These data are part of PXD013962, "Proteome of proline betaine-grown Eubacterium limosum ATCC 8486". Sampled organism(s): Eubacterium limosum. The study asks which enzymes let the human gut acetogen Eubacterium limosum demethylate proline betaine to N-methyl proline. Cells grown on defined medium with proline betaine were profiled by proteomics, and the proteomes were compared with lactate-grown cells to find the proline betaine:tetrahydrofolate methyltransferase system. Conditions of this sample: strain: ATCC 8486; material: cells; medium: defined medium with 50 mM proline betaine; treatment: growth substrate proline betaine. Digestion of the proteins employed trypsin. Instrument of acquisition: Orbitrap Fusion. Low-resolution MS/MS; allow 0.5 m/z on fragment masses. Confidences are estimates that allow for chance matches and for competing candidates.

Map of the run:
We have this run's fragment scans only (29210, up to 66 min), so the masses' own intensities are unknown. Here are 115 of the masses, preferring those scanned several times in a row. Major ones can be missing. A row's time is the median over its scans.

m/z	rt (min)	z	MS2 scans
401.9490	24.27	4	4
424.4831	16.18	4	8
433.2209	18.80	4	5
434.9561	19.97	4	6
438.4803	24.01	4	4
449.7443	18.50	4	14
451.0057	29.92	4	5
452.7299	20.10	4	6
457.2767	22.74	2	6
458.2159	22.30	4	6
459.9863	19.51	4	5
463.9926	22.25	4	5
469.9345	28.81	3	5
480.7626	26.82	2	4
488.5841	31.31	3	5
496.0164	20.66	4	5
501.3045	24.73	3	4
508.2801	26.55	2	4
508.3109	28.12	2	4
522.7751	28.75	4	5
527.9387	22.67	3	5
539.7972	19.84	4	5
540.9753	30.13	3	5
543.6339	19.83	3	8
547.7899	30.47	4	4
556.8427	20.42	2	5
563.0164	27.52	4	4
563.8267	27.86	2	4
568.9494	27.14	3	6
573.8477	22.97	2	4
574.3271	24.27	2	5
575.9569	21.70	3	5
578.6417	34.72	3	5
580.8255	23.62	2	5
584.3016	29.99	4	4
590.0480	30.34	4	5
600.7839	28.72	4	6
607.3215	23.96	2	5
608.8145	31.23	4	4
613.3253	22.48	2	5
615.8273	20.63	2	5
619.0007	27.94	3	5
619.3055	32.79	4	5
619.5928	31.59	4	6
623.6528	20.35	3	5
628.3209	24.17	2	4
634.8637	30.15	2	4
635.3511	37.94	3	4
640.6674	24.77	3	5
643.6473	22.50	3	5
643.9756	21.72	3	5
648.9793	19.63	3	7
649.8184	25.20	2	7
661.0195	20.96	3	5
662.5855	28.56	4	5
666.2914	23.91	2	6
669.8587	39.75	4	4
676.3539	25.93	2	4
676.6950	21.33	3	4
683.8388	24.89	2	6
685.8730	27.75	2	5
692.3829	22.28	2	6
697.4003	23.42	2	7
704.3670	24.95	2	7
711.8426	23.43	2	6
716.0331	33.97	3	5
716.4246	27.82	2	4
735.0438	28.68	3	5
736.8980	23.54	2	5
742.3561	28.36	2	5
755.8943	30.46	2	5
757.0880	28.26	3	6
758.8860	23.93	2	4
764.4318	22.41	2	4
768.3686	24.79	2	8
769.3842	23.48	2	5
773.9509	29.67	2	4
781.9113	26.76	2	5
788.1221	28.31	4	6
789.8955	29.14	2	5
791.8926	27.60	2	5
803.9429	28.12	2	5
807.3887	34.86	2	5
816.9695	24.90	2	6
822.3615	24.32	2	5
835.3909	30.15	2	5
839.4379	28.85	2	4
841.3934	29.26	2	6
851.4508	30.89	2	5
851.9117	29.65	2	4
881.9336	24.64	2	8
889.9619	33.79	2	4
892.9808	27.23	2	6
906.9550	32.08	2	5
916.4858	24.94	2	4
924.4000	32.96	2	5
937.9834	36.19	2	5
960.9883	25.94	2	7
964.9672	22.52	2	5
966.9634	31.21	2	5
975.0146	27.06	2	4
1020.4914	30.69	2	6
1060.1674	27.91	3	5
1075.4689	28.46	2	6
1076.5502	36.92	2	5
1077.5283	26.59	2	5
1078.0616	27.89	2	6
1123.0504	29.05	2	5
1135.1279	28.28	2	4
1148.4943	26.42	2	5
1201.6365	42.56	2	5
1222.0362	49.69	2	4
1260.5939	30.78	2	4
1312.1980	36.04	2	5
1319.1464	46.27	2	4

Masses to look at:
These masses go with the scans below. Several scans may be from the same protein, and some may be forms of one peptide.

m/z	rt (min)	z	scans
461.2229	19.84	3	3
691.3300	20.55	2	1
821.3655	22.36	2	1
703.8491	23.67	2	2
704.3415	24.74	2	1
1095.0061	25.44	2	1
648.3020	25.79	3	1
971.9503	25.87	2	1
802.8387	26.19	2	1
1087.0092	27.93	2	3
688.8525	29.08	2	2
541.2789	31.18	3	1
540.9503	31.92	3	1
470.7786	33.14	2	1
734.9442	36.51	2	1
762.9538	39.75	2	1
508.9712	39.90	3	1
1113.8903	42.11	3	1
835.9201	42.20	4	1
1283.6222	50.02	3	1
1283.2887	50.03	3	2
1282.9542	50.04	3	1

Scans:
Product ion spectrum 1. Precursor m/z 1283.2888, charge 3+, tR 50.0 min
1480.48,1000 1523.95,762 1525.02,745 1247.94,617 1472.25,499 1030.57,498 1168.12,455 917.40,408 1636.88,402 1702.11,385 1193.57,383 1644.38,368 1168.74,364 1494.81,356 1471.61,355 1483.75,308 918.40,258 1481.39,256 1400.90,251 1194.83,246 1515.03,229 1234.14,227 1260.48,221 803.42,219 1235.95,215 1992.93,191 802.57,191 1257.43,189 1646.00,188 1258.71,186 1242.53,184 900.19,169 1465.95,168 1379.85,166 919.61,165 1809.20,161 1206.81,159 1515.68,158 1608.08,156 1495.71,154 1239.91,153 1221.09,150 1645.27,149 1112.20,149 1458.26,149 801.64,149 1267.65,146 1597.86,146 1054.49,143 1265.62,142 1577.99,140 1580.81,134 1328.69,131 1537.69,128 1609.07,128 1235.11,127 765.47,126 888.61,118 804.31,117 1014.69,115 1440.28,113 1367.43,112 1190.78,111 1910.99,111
Plausible peptides:
#1 ITTELGWSPSYTFEQGIVETIDWYLNNQDWLK isolated at M+1: 90%
From: dTDP-glucose 4,6-dehydratase (B2M23_07230, A0AAC9QSZ8)
Peak labels: {"803.42": "y6", "917.40": "y7", "1030.57": "y8", "1193.57": "y9", "1379.85": "y10", "1494.81": "y11", "1480.48": "y24++", "1523.95": "y25++", "1702.11": "y28++", "801.64": "b7", "888.61": "b8", "1483.75": "b13", "1910.99": "b17", "1465.95": "b25++", "1168.12": "b21-H2O++", "1054.49": "b10-H2O or y17++", "804.31": "y6 isotope", "918.40": "y7 isotope", "1495.71": "y11 isotope"}

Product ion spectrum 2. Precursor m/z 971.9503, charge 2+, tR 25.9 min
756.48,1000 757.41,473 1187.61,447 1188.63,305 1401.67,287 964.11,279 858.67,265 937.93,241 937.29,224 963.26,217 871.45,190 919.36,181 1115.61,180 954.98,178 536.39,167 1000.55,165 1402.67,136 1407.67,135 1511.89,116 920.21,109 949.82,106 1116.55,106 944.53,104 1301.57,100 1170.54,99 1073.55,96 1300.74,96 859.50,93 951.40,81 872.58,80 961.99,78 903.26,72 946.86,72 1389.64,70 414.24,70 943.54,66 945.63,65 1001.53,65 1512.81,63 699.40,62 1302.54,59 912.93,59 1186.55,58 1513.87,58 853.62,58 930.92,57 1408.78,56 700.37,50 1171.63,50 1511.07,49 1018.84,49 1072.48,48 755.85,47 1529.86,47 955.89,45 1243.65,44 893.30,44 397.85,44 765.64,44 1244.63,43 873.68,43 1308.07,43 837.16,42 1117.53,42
Plausible peptides:
#1 NLWQTGKDEN(deam)GYPTYR: 99%
From: dTDP-glucose 4,6-dehydratase (B2M23_07230, A0AAC9QSZ8)
Peak labels: {"536.39": "y4", "699.40": "y5", "756.48": "y6", "871.45": "y7", "1000.55": "y8", "1115.61": "y9", "1243.65": "y10", "1300.74": "y11", "1401.67": "y12", "1529.86": "y13", "765.64": "y13++", "858.67": "y14++", "414.24": "b3", "943.54": "b8", "1072.48": "b9", "1187.61": "b10", "1244.63": "b11", "1407.67": "b12", "1170.54": "b10-NH3", "1389.64": "b12-H2O", "963.26": "precursor-H2O++", "757.41": "y6 isotope", "872.58": "y7 isotope", "1001.53": "y8 isotope", "1116.55": "y9 isotope", "1171.63": "b10-NH3 isotope", "1188.63": "b10 isotope", "1402.67": "y12 isotope", "1408.78": "b12 isotope"}

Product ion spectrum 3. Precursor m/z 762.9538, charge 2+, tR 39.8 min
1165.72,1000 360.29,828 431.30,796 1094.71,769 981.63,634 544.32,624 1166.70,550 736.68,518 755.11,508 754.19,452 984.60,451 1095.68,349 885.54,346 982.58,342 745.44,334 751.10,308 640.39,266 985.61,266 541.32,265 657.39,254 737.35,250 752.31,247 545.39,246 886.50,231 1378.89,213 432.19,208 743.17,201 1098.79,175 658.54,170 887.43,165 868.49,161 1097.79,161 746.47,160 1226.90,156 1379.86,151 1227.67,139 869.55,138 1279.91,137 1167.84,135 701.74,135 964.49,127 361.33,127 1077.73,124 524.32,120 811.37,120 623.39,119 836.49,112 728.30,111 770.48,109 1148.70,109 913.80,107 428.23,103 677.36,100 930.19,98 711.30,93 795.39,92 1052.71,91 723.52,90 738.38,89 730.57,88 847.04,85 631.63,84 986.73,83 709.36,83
Plausible peptides:
#1 ANIEIVDLIIANVK: 99%
From: dTDP-glucose 4,6-dehydratase (B2M23_07230, A0AAC9QSZ8)
Peak labels: {"360.29": "y3", "431.30": "y4", "544.32": "y5", "657.39": "y6", "770.48": "y7", "885.54": "y8", "984.60": "y9", "1097.79": "y10", "1226.90": "y11", "428.23": "b4", "541.32": "b5", "640.39": "b6", "868.49": "b8", "981.63": "b9", "1094.71": "b10", "1165.72": "b11", "1378.89": "b13", "524.32": "b5-NH3", "623.39": "b6-NH3", "737.35": "b7-H2O", "964.49": "b9-NH3", "1077.73": "b10-NH3", "1148.70": "b11-NH3", "754.19": "precursor-H2O++", "361.33": "y3 isotope", "432.19": "y4 isotope", "545.39": "y5 isotope", "886.50": "y8 isotope", "982.58": "b9 isotope", "985.61": "y9 isotope", "1095.68": "b10 isotope", "1166.70": "b11 isotope", "1379.86": "b13 isotope"}

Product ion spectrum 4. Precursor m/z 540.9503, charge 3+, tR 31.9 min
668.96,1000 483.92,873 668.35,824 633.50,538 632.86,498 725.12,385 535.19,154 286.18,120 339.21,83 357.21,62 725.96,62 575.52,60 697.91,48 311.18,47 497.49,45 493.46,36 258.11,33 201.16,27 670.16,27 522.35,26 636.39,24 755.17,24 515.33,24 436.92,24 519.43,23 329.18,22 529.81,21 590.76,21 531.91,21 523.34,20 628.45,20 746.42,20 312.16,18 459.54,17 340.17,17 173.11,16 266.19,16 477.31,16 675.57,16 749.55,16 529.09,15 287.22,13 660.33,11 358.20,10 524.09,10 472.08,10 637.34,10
Plausible peptides:
#1 GDIADRPFINDLFK: 99%
From: dTDP-glucose 4,6-dehydratase (B2M23_07230, A0AAC9QSZ8)
Peak labels: {"522.35": "y4", "636.39": "y5", "497.49": "y8++", "575.52": "y9++", "632.86": "y10++", "668.35": "y11++", "725.12": "y12++", "483.92": "y12+++", "286.18": "b3", "357.21": "b4", "436.92": "b8++", "493.46": "b9++", "339.21": "b4-H2O", "258.11": "a3", "329.18": "a4", "535.19": "precursor-H2O+++", "358.20": "b4 isotope", "637.34": "y5 isotope"}

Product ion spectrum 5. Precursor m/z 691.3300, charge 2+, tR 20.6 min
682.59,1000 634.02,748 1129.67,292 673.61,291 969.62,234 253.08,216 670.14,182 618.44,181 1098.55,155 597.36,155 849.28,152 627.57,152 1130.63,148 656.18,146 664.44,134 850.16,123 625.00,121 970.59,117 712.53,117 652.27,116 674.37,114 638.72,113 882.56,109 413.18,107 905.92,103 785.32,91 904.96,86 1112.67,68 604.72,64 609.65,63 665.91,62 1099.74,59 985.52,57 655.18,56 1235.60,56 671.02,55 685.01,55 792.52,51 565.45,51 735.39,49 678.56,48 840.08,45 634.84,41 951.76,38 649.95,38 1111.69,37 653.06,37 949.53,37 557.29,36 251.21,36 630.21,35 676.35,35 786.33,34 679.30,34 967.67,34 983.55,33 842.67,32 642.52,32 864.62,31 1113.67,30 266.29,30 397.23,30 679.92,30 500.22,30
Plausible peptides:
#1 DHC(cam)SGIDTVLHK: 99%
From: dTDP-glucose 4,6-dehydratase (B2M23_07230, A0AAC9QSZ8)
Peak labels: {"397.23": "y3", "597.36": "y5", "712.53": "y6", "882.56": "y8", "969.62": "y9", "1129.67": "y10", "565.45": "y10++", "634.02": "y11++", "253.08": "b2", "413.18": "b3", "500.22": "b4", "557.29": "b5", "670.14": "b6", "785.32": "b7", "985.52": "b9", "1098.55": "b10", "1235.60": "b11", "618.44": "b11++", "266.29": "y2-H2O", "864.62": "y8-H2O", "1111.69": "y10-H2O", "1112.67": "y10-NH3", "625.00": "y11-H2O++", "652.27": "b6-H2O", "682.59": "precursor-H2O++", "671.02": "b6 isotope", "786.33": "b7 isotope", "970.59": "y9 isotope", "1099.74": "b10 isotope", "1113.67": "y10-NH3 isotope", "1130.63": "y10 isotope"}

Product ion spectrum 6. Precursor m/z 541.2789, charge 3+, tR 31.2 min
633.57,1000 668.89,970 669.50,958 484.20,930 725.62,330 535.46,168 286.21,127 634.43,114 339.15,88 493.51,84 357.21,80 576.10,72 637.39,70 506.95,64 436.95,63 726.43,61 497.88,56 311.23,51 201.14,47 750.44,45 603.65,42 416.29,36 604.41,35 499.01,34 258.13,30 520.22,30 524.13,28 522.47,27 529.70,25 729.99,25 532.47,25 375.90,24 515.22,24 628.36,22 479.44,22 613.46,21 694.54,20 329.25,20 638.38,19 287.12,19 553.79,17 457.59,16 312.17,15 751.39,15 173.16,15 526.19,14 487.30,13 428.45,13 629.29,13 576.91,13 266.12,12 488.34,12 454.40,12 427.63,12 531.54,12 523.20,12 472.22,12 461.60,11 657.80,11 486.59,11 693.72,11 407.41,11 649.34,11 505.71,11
Relative to scan 4, this peptide measures about 0.99 Da heavier. The peaks in common include scan 4's b3, b4, b8++, b9++, y8++ and y12+++.
Plausible peptides:
#1 GDIADRPFIN(deam)DLFK: 95%
From: dTDP-glucose 4,6-dehydratase (B2M23_07230, A0AAC9QSZ8)
Peak labels: {"637.39": "y5", "750.44": "y6", "375.90": "y6++", "497.88": "y8++", "576.10": "y9++", "633.57": "y10++", "668.89": "y11++", "725.62": "y12++", "484.20": "y12+++", "286.21": "b3", "357.21": "b4", "628.36": "b6", "436.95": "b8++", "493.51": "b9++", "339.15": "b4-H2O", "258.13": "a3", "535.46": "precursor-H2O+++", "638.38": "y5 isotope", "751.39": "y6 isotope"}

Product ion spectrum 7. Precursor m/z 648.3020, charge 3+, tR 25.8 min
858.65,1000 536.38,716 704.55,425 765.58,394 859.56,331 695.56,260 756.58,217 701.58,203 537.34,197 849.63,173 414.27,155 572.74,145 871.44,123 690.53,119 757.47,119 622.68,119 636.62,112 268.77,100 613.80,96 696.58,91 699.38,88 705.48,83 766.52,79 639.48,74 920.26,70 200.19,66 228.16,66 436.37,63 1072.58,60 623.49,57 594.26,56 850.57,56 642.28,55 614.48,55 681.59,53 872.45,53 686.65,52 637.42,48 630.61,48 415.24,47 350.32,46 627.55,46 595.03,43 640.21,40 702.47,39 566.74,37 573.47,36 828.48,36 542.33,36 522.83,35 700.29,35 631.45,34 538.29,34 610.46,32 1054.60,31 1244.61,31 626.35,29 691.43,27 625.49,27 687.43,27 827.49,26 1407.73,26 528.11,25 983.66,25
Same neutral mass as scan 2, in a different charge state and at about the same time. Shared peaks include that scan's b9, b11, b12, y4, y5, y7, y13++ and y14++.
Plausible peptides:
#1 NLWQTGKDEN(deam)GYPTYR: 98%
From: dTDP-glucose 4,6-dehydratase (B2M23_07230, A0AAC9QSZ8)
Peak labels: {"536.38": "y4", "268.77": "y4++", "699.38": "y5", "350.32": "y5++", "871.44": "y7", "436.37": "y7++", "701.58": "y12++", "765.58": "y13++", "858.65": "y14++", "572.74": "y14+++", "228.16": "b2", "414.27": "b3", "542.33": "b4", "828.48": "b7", "1072.58": "b9", "594.26": "b10++", "1244.61": "b11", "1407.73": "b12", "704.55": "b12++", "849.63": "y14-H2O++", "626.35": "b5-NH3", "1054.60": "b9-H2O", "695.56": "b12-H2O++", "200.19": "a2", "622.68": "b11++ or y10++", "756.58": "y13-H2O++ or y6", "415.24": "b3 isotope", "537.34": "y4 isotope", "872.45": "y7 isotope"}

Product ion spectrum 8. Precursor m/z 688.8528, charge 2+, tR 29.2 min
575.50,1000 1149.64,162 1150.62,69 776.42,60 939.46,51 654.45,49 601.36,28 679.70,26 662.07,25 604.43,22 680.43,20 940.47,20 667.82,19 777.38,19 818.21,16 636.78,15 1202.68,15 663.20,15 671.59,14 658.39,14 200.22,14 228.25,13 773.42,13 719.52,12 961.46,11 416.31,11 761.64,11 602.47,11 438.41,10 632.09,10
Plausible peptides:
#1 NLPIYGDGMQIR: 99%
From: dTDP-glucose 4,6-dehydratase (B2M23_07230, A0AAC9QSZ8)
Peak labels: {"416.31": "y3", "604.43": "y5", "776.42": "y7", "939.46": "y8", "1149.64": "y10", "575.50": "y10++", "601.36": "b5", "658.39": "b6", "773.42": "b7", "961.46": "b9", "200.22": "a2", "679.70": "precursor-H2O++", "602.47": "b5 isotope", "777.38": "y7 isotope", "940.47": "y8 isotope", "1150.62": "y10 isotope"}

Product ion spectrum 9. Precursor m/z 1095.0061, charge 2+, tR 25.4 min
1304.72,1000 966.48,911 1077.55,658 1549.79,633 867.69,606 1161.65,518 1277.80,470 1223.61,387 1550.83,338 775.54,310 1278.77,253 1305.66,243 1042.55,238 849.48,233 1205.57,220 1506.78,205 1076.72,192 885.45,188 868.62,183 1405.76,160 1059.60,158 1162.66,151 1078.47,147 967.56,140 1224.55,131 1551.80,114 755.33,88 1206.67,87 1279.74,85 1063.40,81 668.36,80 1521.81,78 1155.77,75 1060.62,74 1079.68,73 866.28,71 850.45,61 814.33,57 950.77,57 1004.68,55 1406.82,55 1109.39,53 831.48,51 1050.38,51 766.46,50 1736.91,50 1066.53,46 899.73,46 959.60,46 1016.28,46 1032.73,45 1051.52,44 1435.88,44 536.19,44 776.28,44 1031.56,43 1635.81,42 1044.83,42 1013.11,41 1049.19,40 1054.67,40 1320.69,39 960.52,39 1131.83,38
Plausible peptides:
#1 TGM(ox)FTETTPIQPNSPYSSSK: 99%
From: dTDP-glucose 4,6-dehydratase (B2M23_07230, A0AAC9QSZ8)
Peak labels: {"668.36": "y6", "755.33": "y7", "966.48": "y9", "1304.72": "y12", "1405.76": "y13", "1506.78": "y14", "1635.81": "y15", "1736.91": "y16", "885.45": "b8", "1223.61": "b11", "1320.69": "b12", "1521.81": "b14", "536.19": "b5-H2O", "766.46": "b7-H2O", "1205.57": "b11-H2O", "1077.55": "b10-H2O or y10-NH3", "967.56": "y9 isotope", "1206.67": "b11-H2O isotope", "1224.55": "b11 isotope", "1305.66": "y12 isotope", "1406.82": "y13 isotope"}

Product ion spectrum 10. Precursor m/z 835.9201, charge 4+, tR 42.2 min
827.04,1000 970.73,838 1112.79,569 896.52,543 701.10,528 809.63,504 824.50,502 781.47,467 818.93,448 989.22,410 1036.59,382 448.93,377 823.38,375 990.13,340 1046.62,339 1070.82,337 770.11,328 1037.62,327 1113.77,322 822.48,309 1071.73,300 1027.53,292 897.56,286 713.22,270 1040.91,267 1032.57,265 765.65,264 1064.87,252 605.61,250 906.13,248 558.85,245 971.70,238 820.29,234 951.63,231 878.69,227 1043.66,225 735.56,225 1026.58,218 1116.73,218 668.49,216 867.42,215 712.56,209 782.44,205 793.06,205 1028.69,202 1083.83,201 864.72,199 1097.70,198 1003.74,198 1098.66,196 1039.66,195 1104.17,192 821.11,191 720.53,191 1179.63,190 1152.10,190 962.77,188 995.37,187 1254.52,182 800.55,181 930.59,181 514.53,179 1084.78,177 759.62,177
Plausible peptides:
#1 IVNLDLLTYAGNLENLTDIEDNPNYEFVK isolated at M+1: 85%
From: dTDP-glucose 4,6-dehydratase (B2M23_07230, A0AAC9QSZ8)
Peak labels: {"896.52": "y7", "448.93": "y7++", "1254.52": "y10", "906.13": "y15++", "970.73": "y16++", "1112.79": "y19++", "668.49": "b6", "781.47": "b7", "1116.73": "b10", "765.65": "b14++", "822.48": "b15++", "1043.66": "b19++", "782.44": "b7 isotope", "897.56": "y7 isotope"}

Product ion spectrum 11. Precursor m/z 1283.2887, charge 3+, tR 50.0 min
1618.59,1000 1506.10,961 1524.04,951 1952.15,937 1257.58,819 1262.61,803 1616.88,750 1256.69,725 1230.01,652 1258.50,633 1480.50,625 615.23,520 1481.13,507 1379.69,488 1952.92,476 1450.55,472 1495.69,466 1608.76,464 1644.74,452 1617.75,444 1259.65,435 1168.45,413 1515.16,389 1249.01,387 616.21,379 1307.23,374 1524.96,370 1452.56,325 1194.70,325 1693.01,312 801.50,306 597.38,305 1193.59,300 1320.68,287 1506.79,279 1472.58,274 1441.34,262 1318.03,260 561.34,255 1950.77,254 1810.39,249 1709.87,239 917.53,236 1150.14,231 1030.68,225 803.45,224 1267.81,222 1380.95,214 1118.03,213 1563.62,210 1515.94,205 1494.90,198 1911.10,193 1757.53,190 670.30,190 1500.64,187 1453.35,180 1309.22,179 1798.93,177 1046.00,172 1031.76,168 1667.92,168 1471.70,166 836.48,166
Plausible peptides:
#1 ITTELGWSPSYTFEQGIVETIDWYLNNQDWLK isolated at M+1: 70%
#2 ITTELGWSPSYTFEQGIVETIDWYLN(deam)NQDWLK: 10%
From: dTDP-glucose 4,6-dehydratase (B2M23_07230, A0AAC9QSZ8), if the peptide is right
Peak labels (best match): {"561.34": "y4", "803.45": "y6", "917.53": "y7", "1030.68": "y8", "1193.59": "y9", "1379.69": "y10", "1494.90": "y11", "1118.03": "y18++", "1480.50": "y24++", "1524.04": "y25++", "1616.88": "y26++", "615.23": "b6", "801.50": "b7", "1911.10": "b17", "1757.53": "y29-H2O++", "597.38": "y9++ or b6-H2O", "1471.70": "y24-NH3++ or y24-H2O++", "1031.76": "y8 isotope"}

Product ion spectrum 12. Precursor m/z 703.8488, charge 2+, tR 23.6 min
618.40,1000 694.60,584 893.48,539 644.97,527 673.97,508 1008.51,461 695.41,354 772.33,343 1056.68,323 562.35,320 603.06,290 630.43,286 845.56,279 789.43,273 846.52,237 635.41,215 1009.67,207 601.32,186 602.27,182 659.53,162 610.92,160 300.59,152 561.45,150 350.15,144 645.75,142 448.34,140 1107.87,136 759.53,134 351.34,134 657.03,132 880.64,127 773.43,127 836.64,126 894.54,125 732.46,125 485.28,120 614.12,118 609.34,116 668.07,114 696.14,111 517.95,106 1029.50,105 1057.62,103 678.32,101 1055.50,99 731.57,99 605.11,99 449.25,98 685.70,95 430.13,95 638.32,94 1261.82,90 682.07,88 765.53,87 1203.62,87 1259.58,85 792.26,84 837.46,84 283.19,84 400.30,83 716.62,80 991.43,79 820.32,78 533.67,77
Plausible peptides:
#1 LGEVYNIGGNNEK: 99%
From: dTDP-glucose 4,6-dehydratase (B2M23_07230, A0AAC9QSZ8)
Peak labels: {"561.45": "y5", "618.40": "y6", "731.57": "y7", "845.56": "y8", "1008.51": "y9", "1107.87": "y10", "562.35": "b5", "789.43": "b7", "601.32": "y6-NH3", "991.43": "y9-NH3", "694.60": "precursor-H2O++", "1009.67": "y9 isotope"}

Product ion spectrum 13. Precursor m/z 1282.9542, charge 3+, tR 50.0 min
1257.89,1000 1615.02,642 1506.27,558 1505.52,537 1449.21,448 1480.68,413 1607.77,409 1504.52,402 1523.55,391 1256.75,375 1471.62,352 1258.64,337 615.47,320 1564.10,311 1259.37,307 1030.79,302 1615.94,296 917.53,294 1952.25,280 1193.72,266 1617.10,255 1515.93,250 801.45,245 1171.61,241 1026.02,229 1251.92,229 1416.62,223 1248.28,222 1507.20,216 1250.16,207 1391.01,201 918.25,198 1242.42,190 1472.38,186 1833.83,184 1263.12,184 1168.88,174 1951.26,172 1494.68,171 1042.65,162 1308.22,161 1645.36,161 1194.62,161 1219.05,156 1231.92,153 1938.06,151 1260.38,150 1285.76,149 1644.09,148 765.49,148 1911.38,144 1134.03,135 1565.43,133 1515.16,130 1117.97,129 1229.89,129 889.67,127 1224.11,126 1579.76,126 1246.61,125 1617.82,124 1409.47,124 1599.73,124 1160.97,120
Plausible peptides:
#1 ITTELGWSPSYTFEQGIVETIDWYLNNQDWLK: 90%
From: dTDP-glucose 4,6-dehydratase (B2M23_07230, A0AAC9QSZ8)
Peak labels: {"917.53": "y7", "1030.79": "y8", "1193.72": "y9", "1494.68": "y11", "1607.77": "y12", "1480.68": "y24++", "1645.36": "y27++", "615.47": "b6", "801.45": "b7", "1409.47": "b24++", "1579.76": "b27++", "1644.09": "b28++", "1194.62": "y9 isotope"}

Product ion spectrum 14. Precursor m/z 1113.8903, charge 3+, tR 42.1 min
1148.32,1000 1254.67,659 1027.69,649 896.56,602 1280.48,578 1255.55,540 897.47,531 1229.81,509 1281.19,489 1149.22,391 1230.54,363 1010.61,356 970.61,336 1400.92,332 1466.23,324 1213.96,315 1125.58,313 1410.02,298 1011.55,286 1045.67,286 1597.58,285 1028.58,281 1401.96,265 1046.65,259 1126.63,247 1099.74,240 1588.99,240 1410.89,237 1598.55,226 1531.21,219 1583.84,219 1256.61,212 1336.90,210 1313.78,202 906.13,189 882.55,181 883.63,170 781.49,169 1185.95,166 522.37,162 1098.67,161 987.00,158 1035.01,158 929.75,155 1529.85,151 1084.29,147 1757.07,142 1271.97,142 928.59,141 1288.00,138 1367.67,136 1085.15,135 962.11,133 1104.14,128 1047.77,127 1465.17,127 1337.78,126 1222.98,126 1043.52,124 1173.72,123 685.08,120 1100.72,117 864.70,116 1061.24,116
Plausible peptides:
#1 IVNLDLLTYAGNLENLTDIEDNPNYEFVK: 99%
From: dTDP-glucose 4,6-dehydratase (B2M23_07230, A0AAC9QSZ8)
Peak labels: {"522.37": "y4", "896.56": "y7", "1010.61": "y8", "1125.58": "y9", "1254.67": "y10", "1367.67": "y11", "1583.84": "y13", "906.13": "y15++", "970.61": "y16++", "1084.29": "y18++", "1148.32": "y20++", "1229.81": "y21++", "1280.48": "y22++", "1336.90": "y23++", "882.55": "b8", "1045.67": "b9", "1173.72": "b11", "1529.85": "b14", "1757.07": "b16", "929.75": "b17++", "987.00": "b18++", "1043.52": "b19++", "1222.98": "b22++", "1410.02": "b25++", "1597.58": "b28++", "864.70": "b8-H2O", "1098.67": "b10-H2O", "1099.74": "b10-NH3", "1213.96": "b22-H2O++", "781.49": "b7 or y6-H2O", "1400.92": "b13 or b25-H2O++", "1011.55": "y8 isotope", "1100.72": "b10-NH3 isotope", "1126.63": "y9 isotope", "1255.55": "y10 isotope"}

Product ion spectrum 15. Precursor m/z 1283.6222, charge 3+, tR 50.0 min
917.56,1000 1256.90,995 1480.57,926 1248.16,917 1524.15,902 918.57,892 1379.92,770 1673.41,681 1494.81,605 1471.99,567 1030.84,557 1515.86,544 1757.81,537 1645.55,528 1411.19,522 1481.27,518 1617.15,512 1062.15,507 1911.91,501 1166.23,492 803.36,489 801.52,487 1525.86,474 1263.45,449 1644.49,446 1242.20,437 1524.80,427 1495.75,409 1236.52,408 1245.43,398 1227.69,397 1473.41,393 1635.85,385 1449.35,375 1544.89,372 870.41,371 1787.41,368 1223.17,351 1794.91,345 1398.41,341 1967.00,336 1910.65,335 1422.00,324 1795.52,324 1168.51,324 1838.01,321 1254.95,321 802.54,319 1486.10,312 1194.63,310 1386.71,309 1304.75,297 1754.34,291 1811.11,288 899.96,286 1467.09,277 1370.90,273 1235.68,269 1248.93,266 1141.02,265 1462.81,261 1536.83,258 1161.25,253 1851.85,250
Plausible peptides:
#1 ITTELGWSPSYTFEQ(deam)GIVETIDWYLNNQDWLK isolated at M+1: 75%
#2 ITTELGWSPSYTFEQGIVETIDWYLNNQDWLK isolated at M+2: 5%
#3 ITTELGWSPSYTFEQGIVETIDWYLN(deam)NQDWLK isolated at M+1: 5%
From: dTDP-glucose 4,6-dehydratase (B2M23_07230, A0AAC9QSZ8)
Peak labels (best match): {"803.36": "y6", "917.56": "y7", "1030.84": "y8", "1379.92": "y10", "1494.81": "y11", "1838.01": "y14", "1256.90": "y20++", "1524.15": "y25++", "801.52": "b7", "1235.68": "b11", "899.96": "b16++", "1911.91": "b17", "1644.49": "b28++", "1794.91": "b30++", "1851.85": "b31++", "802.54": "b7 isotope", "1495.75": "y11 isotope"}

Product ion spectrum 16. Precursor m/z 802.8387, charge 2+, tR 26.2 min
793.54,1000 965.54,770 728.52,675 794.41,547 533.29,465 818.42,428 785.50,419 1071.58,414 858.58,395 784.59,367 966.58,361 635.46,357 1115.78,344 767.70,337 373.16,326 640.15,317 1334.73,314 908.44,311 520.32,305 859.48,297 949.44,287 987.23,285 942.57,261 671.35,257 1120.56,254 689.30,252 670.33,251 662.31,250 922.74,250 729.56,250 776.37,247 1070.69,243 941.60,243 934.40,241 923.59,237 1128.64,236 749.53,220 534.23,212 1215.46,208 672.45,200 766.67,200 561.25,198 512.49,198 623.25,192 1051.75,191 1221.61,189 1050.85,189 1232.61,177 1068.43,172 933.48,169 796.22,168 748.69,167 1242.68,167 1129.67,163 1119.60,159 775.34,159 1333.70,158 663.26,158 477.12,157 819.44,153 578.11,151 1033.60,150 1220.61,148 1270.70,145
Plausible peptides:
#1 C(cam)SN(deam)NYGPYQFPEK: 80%
#2 C(cam)SNN(deam)YGPYQFPEK: 15%
From: dTDP-glucose 4,6-dehydratase (B2M23_07230, A0AAC9QSZ8)
Peak labels (best match): {"373.16": "y3", "520.32": "y4", "908.44": "y7", "965.54": "y8", "1128.64": "y9", "1242.68": "y10", "477.12": "b4", "640.15": "b5", "1232.61": "b10", "623.25": "b5-NH3", "776.37": "b7-H2O", "1068.43": "b9-NH3", "1215.46": "b10-NH3", "793.54": "precursor-H2O++", "966.58": "y8 isotope", "1129.67": "y9 isotope"}

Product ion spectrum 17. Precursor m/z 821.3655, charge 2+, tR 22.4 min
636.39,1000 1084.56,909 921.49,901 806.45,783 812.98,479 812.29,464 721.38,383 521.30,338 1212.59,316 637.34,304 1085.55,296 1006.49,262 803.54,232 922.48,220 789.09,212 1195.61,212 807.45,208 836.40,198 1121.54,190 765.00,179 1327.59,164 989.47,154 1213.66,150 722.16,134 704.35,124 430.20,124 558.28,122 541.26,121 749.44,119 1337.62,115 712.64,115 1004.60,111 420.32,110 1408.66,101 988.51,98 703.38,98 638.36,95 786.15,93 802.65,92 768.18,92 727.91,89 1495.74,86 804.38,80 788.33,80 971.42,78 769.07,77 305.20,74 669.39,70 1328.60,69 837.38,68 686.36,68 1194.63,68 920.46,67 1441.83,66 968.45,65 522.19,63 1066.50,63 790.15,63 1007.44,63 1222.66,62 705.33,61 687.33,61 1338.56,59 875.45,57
Plausible peptides:
#1 LSNDQYN(deam)GIDTDASK: 95%
From: dTDP-glucose 4,6-dehydratase (B2M23_07230, A0AAC9QSZ8)
Peak labels: {"305.20": "y3", "420.32": "y4", "521.30": "y5", "636.39": "y6", "749.44": "y7", "806.45": "y8", "921.49": "y9", "1084.56": "y10", "1212.59": "y11", "1327.59": "y12", "1441.83": "y13", "765.00": "y14++", "430.20": "b4", "558.28": "b5", "721.38": "b6", "836.40": "b7", "1006.49": "b9", "1121.54": "b10", "1222.66": "b11", "1337.62": "b12", "1408.66": "b13", "1495.74": "b14", "788.33": "y8-H2O", "1066.50": "y10-H2O", "1195.61": "y11-NH3", "541.26": "b5-NH3", "703.38": "b6-H2O", "704.35": "b6-NH3", "875.45": "b8-H2O", "988.51": "b9-H2O", "989.47": "b9-NH3", "812.29": "precursor-H2O++", "522.19": "y5 isotope", "637.34": "y6 isotope", "705.33": "b6-NH3 isotope", "807.45": "y8 isotope", "837.38": "b7 isotope", "922.48": "y9 isotope", "1007.44": "b9 isotope", "1085.55": "y10 isotope", "1213.66": "y11 isotope", "1328.60": "y12 isotope", "1338.56": "b12 isotope"}

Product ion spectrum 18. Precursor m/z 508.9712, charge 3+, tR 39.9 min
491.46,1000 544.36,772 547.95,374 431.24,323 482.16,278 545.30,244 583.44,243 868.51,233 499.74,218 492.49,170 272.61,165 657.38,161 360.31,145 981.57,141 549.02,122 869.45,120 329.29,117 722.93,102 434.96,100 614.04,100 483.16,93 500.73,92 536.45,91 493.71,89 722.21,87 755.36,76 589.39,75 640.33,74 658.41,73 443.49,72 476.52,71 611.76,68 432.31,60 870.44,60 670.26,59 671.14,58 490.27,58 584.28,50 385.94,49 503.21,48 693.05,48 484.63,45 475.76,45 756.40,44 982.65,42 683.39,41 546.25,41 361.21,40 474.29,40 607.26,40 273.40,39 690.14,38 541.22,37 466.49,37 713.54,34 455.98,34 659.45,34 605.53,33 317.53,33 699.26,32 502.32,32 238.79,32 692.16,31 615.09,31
Same neutral mass as scan 3, at another charge and at about the same time. Recurring here: scan 3's b5, b8, b9, y3, y4, y5 and y6.
Plausible peptides:
#1 ANIEIVDLIIANVK: 99%
From: dTDP-glucose 4,6-dehydratase (B2M23_07230, A0AAC9QSZ8)
Peak labels: {"360.31": "y3", "431.24": "y4", "544.36": "y5", "272.61": "y5++", "657.38": "y6", "329.29": "y6++", "385.94": "y7++", "443.49": "y8++", "614.04": "y11++", "541.22": "b5", "755.36": "b7", "868.51": "b8", "981.57": "b9", "491.46": "b9++", "547.95": "b10++", "583.44": "b11++", "434.96": "b8++ or y8-NH3++", "361.21": "y3 isotope", "432.31": "y4 isotope", "545.30": "y5 isotope", "658.41": "y6 isotope", "756.40": "b7 isotope", "869.45": "b8 isotope", "982.65": "b9 isotope"}

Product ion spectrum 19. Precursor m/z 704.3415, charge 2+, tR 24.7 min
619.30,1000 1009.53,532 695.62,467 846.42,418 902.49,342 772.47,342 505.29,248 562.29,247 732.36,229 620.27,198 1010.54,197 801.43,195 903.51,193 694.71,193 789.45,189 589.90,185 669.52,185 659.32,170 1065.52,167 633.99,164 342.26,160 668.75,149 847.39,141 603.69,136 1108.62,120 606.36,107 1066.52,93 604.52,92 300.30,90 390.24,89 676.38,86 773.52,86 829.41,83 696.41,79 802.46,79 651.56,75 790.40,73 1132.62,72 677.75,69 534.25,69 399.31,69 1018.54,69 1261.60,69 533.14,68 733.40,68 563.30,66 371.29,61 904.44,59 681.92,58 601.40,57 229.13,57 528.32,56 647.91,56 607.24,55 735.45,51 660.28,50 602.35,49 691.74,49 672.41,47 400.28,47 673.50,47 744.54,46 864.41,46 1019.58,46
Plausible peptides:
#1 LGEVYNIGGN(deam)NEK: 85%
From: dTDP-glucose 4,6-dehydratase (B2M23_07230, A0AAC9QSZ8)
Peak labels: {"390.24": "y3", "505.29": "y4", "619.30": "y6", "732.36": "y7", "846.42": "y8", "1009.53": "y9", "1108.62": "y10", "647.91": "y12++", "300.30": "b3", "399.31": "b4", "676.38": "b6", "789.45": "b7", "903.51": "b9", "1018.54": "b10", "1132.62": "b11", "1261.60": "b12", "601.40": "y6-H2O", "659.32": "b6-NH3", "772.47": "b7-NH3", "371.29": "a4", "534.25": "a5", "562.29": "y5 or b5", "829.41": "b8-NH3 or y8-NH3", "695.62": "precursor-H2O++", "620.27": "y6 isotope", "660.28": "b6-NH3 isotope", "733.40": "y7 isotope", "773.52": "b7-NH3 isotope", "790.40": "b7 isotope", "847.39": "y8 isotope", "904.44": "b9 isotope", "1010.54": "y9 isotope", "1019.58": "b10 isotope"}

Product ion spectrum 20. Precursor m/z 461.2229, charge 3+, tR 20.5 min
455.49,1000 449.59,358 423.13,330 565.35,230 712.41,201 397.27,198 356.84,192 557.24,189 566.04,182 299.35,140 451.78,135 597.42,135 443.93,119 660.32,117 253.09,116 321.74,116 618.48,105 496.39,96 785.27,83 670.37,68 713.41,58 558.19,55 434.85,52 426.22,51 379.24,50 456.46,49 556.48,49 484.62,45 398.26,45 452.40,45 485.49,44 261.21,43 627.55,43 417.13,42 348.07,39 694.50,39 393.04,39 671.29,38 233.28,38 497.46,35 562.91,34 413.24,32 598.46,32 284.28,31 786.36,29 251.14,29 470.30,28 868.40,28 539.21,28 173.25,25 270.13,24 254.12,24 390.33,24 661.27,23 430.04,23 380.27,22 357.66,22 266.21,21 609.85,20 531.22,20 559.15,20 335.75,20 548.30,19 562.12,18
The same neutral mass as scan 5, in a different charge state and at about the same time. Recurring here: that scan's b5, b6, b7, b11++, y3, y5, y6 and y10++.
Plausible peptides:
#1 DHC(cam)SGIDTVLHK: 99%
From: dTDP-glucose 4,6-dehydratase (B2M23_07230, A0AAC9QSZ8)
Peak labels: {"284.28": "y2", "397.27": "y3", "496.39": "y4", "597.42": "y5", "299.35": "y5++", "712.41": "y6", "356.84": "y6++", "565.35": "y10++", "423.13": "y11+++", "253.09": "b2", "557.24": "b5", "670.37": "b6", "785.27": "b7", "443.93": "b8++", "618.48": "b11++", "266.21": "y2-H2O", "379.24": "y3-H2O", "539.21": "b5-H2O", "868.40": "b8-H2O", "455.49": "precursor-H2O+++", "398.26": "y3 isotope", "497.46": "y4 isotope", "558.19": "b5 isotope", "598.46": "y5 isotope", "671.29": "b6 isotope", "713.41": "y6 isotope", "786.36": "b7 isotope"}

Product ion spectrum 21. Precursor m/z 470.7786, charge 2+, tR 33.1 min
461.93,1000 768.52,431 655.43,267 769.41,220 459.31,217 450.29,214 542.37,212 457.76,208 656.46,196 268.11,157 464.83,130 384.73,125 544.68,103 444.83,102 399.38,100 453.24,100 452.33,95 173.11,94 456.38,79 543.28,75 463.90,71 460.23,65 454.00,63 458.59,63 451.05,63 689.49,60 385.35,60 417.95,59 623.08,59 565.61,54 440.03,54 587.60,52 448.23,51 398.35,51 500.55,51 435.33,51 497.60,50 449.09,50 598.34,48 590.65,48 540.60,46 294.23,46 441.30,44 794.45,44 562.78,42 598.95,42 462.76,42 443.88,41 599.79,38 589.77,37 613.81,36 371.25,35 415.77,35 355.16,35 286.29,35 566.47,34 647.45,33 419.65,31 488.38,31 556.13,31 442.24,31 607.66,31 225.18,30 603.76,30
Plausible peptides:
#1 ATILTFFK: 99%
From: Prepilin-type cleavage/methylation domain-containing protein (B2M23_05895, A0AAC9QSV7)
Peak labels: {"294.23": "y2", "441.30": "y3", "542.37": "y4", "655.43": "y5", "768.52": "y6", "384.73": "y6++", "173.11": "b2", "286.29": "b3", "399.38": "b4", "647.45": "b6", "794.45": "b7", "268.11": "b3-H2O", "461.93": "precursor-H2O++", "543.28": "y4 isotope", "769.41": "y6 isotope"}

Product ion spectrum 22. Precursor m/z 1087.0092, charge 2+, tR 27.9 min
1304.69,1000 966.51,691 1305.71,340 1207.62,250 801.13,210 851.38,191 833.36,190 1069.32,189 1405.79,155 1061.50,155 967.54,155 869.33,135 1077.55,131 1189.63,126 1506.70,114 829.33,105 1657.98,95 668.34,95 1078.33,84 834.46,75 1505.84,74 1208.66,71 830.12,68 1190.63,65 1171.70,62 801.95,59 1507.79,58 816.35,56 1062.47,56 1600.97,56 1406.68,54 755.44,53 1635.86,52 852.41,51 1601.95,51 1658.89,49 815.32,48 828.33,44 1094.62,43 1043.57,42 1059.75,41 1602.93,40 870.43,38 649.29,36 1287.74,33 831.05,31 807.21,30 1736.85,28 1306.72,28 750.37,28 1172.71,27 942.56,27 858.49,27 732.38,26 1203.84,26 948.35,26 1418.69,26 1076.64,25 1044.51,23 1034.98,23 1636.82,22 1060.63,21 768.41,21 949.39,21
Compared with scan 9, this peptide measures about 15.99 Da lighter. The peaks in common include that scan's y6, y7, y12, y13, y14, y15 and y16. Moved by the same mass: that scan's b14 to 1505.84.
Plausible peptides:
#1 TGMFTETTPIQPNSPYSSSK: 99%
From: dTDP-glucose 4,6-dehydratase (B2M23_07230, A0AAC9QSZ8)
Peak labels: {"668.34": "y6", "755.44": "y7", "1094.62": "y10", "1304.69": "y12", "1405.79": "y13", "1506.70": "y14", "1635.86": "y15", "1736.85": "y16", "942.56": "y17++", "768.41": "b7", "1418.69": "b13", "1505.84": "b14", "1076.64": "y10-H2O", "1077.55": "y10-NH3", "649.29": "b6-H2O", "750.37": "b7-H2O", "1061.50": "b10-H2O", "851.38": "b8-H2O or y8-H2O", "869.33": "b8 or y8", "966.51": "y9 or b9", "1189.63": "b11-H2O or y11-H2O", "1207.62": "y11 or b11", "1062.47": "b10-H2O isotope", "1305.71": "y12 isotope", "1406.68": "y13 isotope", "1507.79": "y14 isotope", "1636.82": "y15 isotope"}

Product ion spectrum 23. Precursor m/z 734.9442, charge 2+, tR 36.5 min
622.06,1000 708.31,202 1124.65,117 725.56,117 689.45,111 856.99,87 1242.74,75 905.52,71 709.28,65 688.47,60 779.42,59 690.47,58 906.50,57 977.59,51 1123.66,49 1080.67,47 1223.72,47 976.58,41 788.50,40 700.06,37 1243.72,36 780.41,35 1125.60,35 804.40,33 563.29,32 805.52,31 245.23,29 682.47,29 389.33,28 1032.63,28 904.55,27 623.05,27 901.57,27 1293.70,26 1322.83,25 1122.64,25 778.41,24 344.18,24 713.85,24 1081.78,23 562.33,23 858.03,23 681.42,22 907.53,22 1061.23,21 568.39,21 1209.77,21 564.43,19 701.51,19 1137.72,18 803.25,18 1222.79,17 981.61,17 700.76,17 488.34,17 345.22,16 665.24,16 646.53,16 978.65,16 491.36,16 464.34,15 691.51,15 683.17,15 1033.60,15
Plausible peptides:
#1 LIPLMISNVVELK: 99%
From: dTDP-glucose 4,6-dehydratase (B2M23_07230, A0AAC9QSZ8)
Peak labels: {"389.33": "y3", "488.34": "y4", "788.50": "y7", "901.57": "y8", "1032.63": "y9", "1242.74": "y11", "622.06": "y11++", "568.39": "b5", "681.42": "b6", "981.61": "b9", "1080.67": "b10", "1209.77": "b11", "1322.83": "b12", "725.56": "precursor-H2O++", "1033.60": "y9 isotope", "1081.78": "b10 isotope", "1243.72": "y11 isotope"}

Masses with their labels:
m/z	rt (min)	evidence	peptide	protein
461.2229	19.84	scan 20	DHC(cam)SGIDTVLHK	dTDP-glucose 4,6-dehydratase (A0AAC9QSZ8)
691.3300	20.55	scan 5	DHC(cam)SGIDTVLHK	dTDP-glucose 4,6-dehydratase (A0AAC9QSZ8)
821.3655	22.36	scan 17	LSNDQYN(deam)GIDTDASK	dTDP-glucose 4,6-dehydratase (A0AAC9QSZ8)
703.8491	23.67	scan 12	LGEVYNIGGNNEK	dTDP-glucose 4,6-dehydratase (A0AAC9QSZ8)
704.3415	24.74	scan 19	LGEVYNIGGN(deam)NEK	dTDP-glucose 4,6-dehydratase (A0AAC9QSZ8)
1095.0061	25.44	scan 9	TGM(ox)FTETTPIQPNSPYSSSK	dTDP-glucose 4,6-dehydratase (A0AAC9QSZ8)
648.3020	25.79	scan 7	NLWQTGKDEN(deam)GYPTYR	dTDP-glucose 4,6-dehydratase (A0AAC9QSZ8)
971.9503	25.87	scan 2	NLWQTGKDEN(deam)GYPTYR	dTDP-glucose 4,6-dehydratase (A0AAC9QSZ8)
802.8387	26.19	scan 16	C(cam)SN(deam)NYGPYQFPEK (site uncertain)	dTDP-glucose 4,6-dehydratase (A0AAC9QSZ8)
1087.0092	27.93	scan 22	TGMFTETTPIQPNSPYSSSK	dTDP-glucose 4,6-dehydratase (A0AAC9QSZ8)
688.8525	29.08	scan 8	NLPIYGDGMQIR	dTDP-glucose 4,6-dehydratase (A0AAC9QSZ8)
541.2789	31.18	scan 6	GDIADRPFIN(deam)DLFK	dTDP-glucose 4,6-dehydratase (A0AAC9QSZ8)
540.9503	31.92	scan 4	GDIADRPFINDLFK	dTDP-glucose 4,6-dehydratase (A0AAC9QSZ8)
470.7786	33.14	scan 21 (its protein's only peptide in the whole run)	ATILTFFK	Prepilin-type cleavage/methylation domain-containing protein (A0AAC9QSV7) (rests on one peptide)
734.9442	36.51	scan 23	LIPLMISNVVELK	dTDP-glucose 4,6-dehydratase (A0AAC9QSZ8)
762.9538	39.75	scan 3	ANIEIVDLIIANVK	dTDP-glucose 4,6-dehydratase (A0AAC9QSZ8)
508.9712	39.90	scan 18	ANIEIVDLIIANVK	dTDP-glucose 4,6-dehydratase (A0AAC9QSZ8)
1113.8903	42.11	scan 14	IVNLDLLTYAGNLENLTDIEDNPNYEFVK	dTDP-glucose 4,6-dehydratase (A0AAC9QSZ8)
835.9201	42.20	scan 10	IVNLDLLTYAGNLENLTDIEDNPNYEFVK isolated at M+1	dTDP-glucose 4,6-dehydratase (A0AAC9QSZ8)
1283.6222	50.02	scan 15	ITTELGWSPSYTFEQ(deam)GIVETIDWYLNNQDWLK isolated at M+1 (uncertain)	dTDP-glucose 4,6-dehydratase (A0AAC9QSZ8)
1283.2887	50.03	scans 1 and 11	ITTELGWSPSYTFEQGIVETIDWYLNNQDWLK isolated at M+1	dTDP-glucose 4,6-dehydratase (A0AAC9QSZ8)
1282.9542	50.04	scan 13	ITTELGWSPSYTFEQGIVETIDWYLNNQDWLK	dTDP-glucose 4,6-dehydratase (A0AAC9QSZ8)

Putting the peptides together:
- Scans 1, 2, 3, 4, 5, 6, 7, 8, 9, 10, 12, 13, 14, 15, 16, 17, 18, 19, 20, 22 and 23: 12 peptides of dTDP-glucose 4,6-dehydratase (B2M23_07230, A0AAC9QSZ8). These scans cover residues 30-72, 115-130, 150-169, 192-229, 236-247, 250-276, 279-293 and 319-350 of its 368 residues. Scan 11 may belong here too.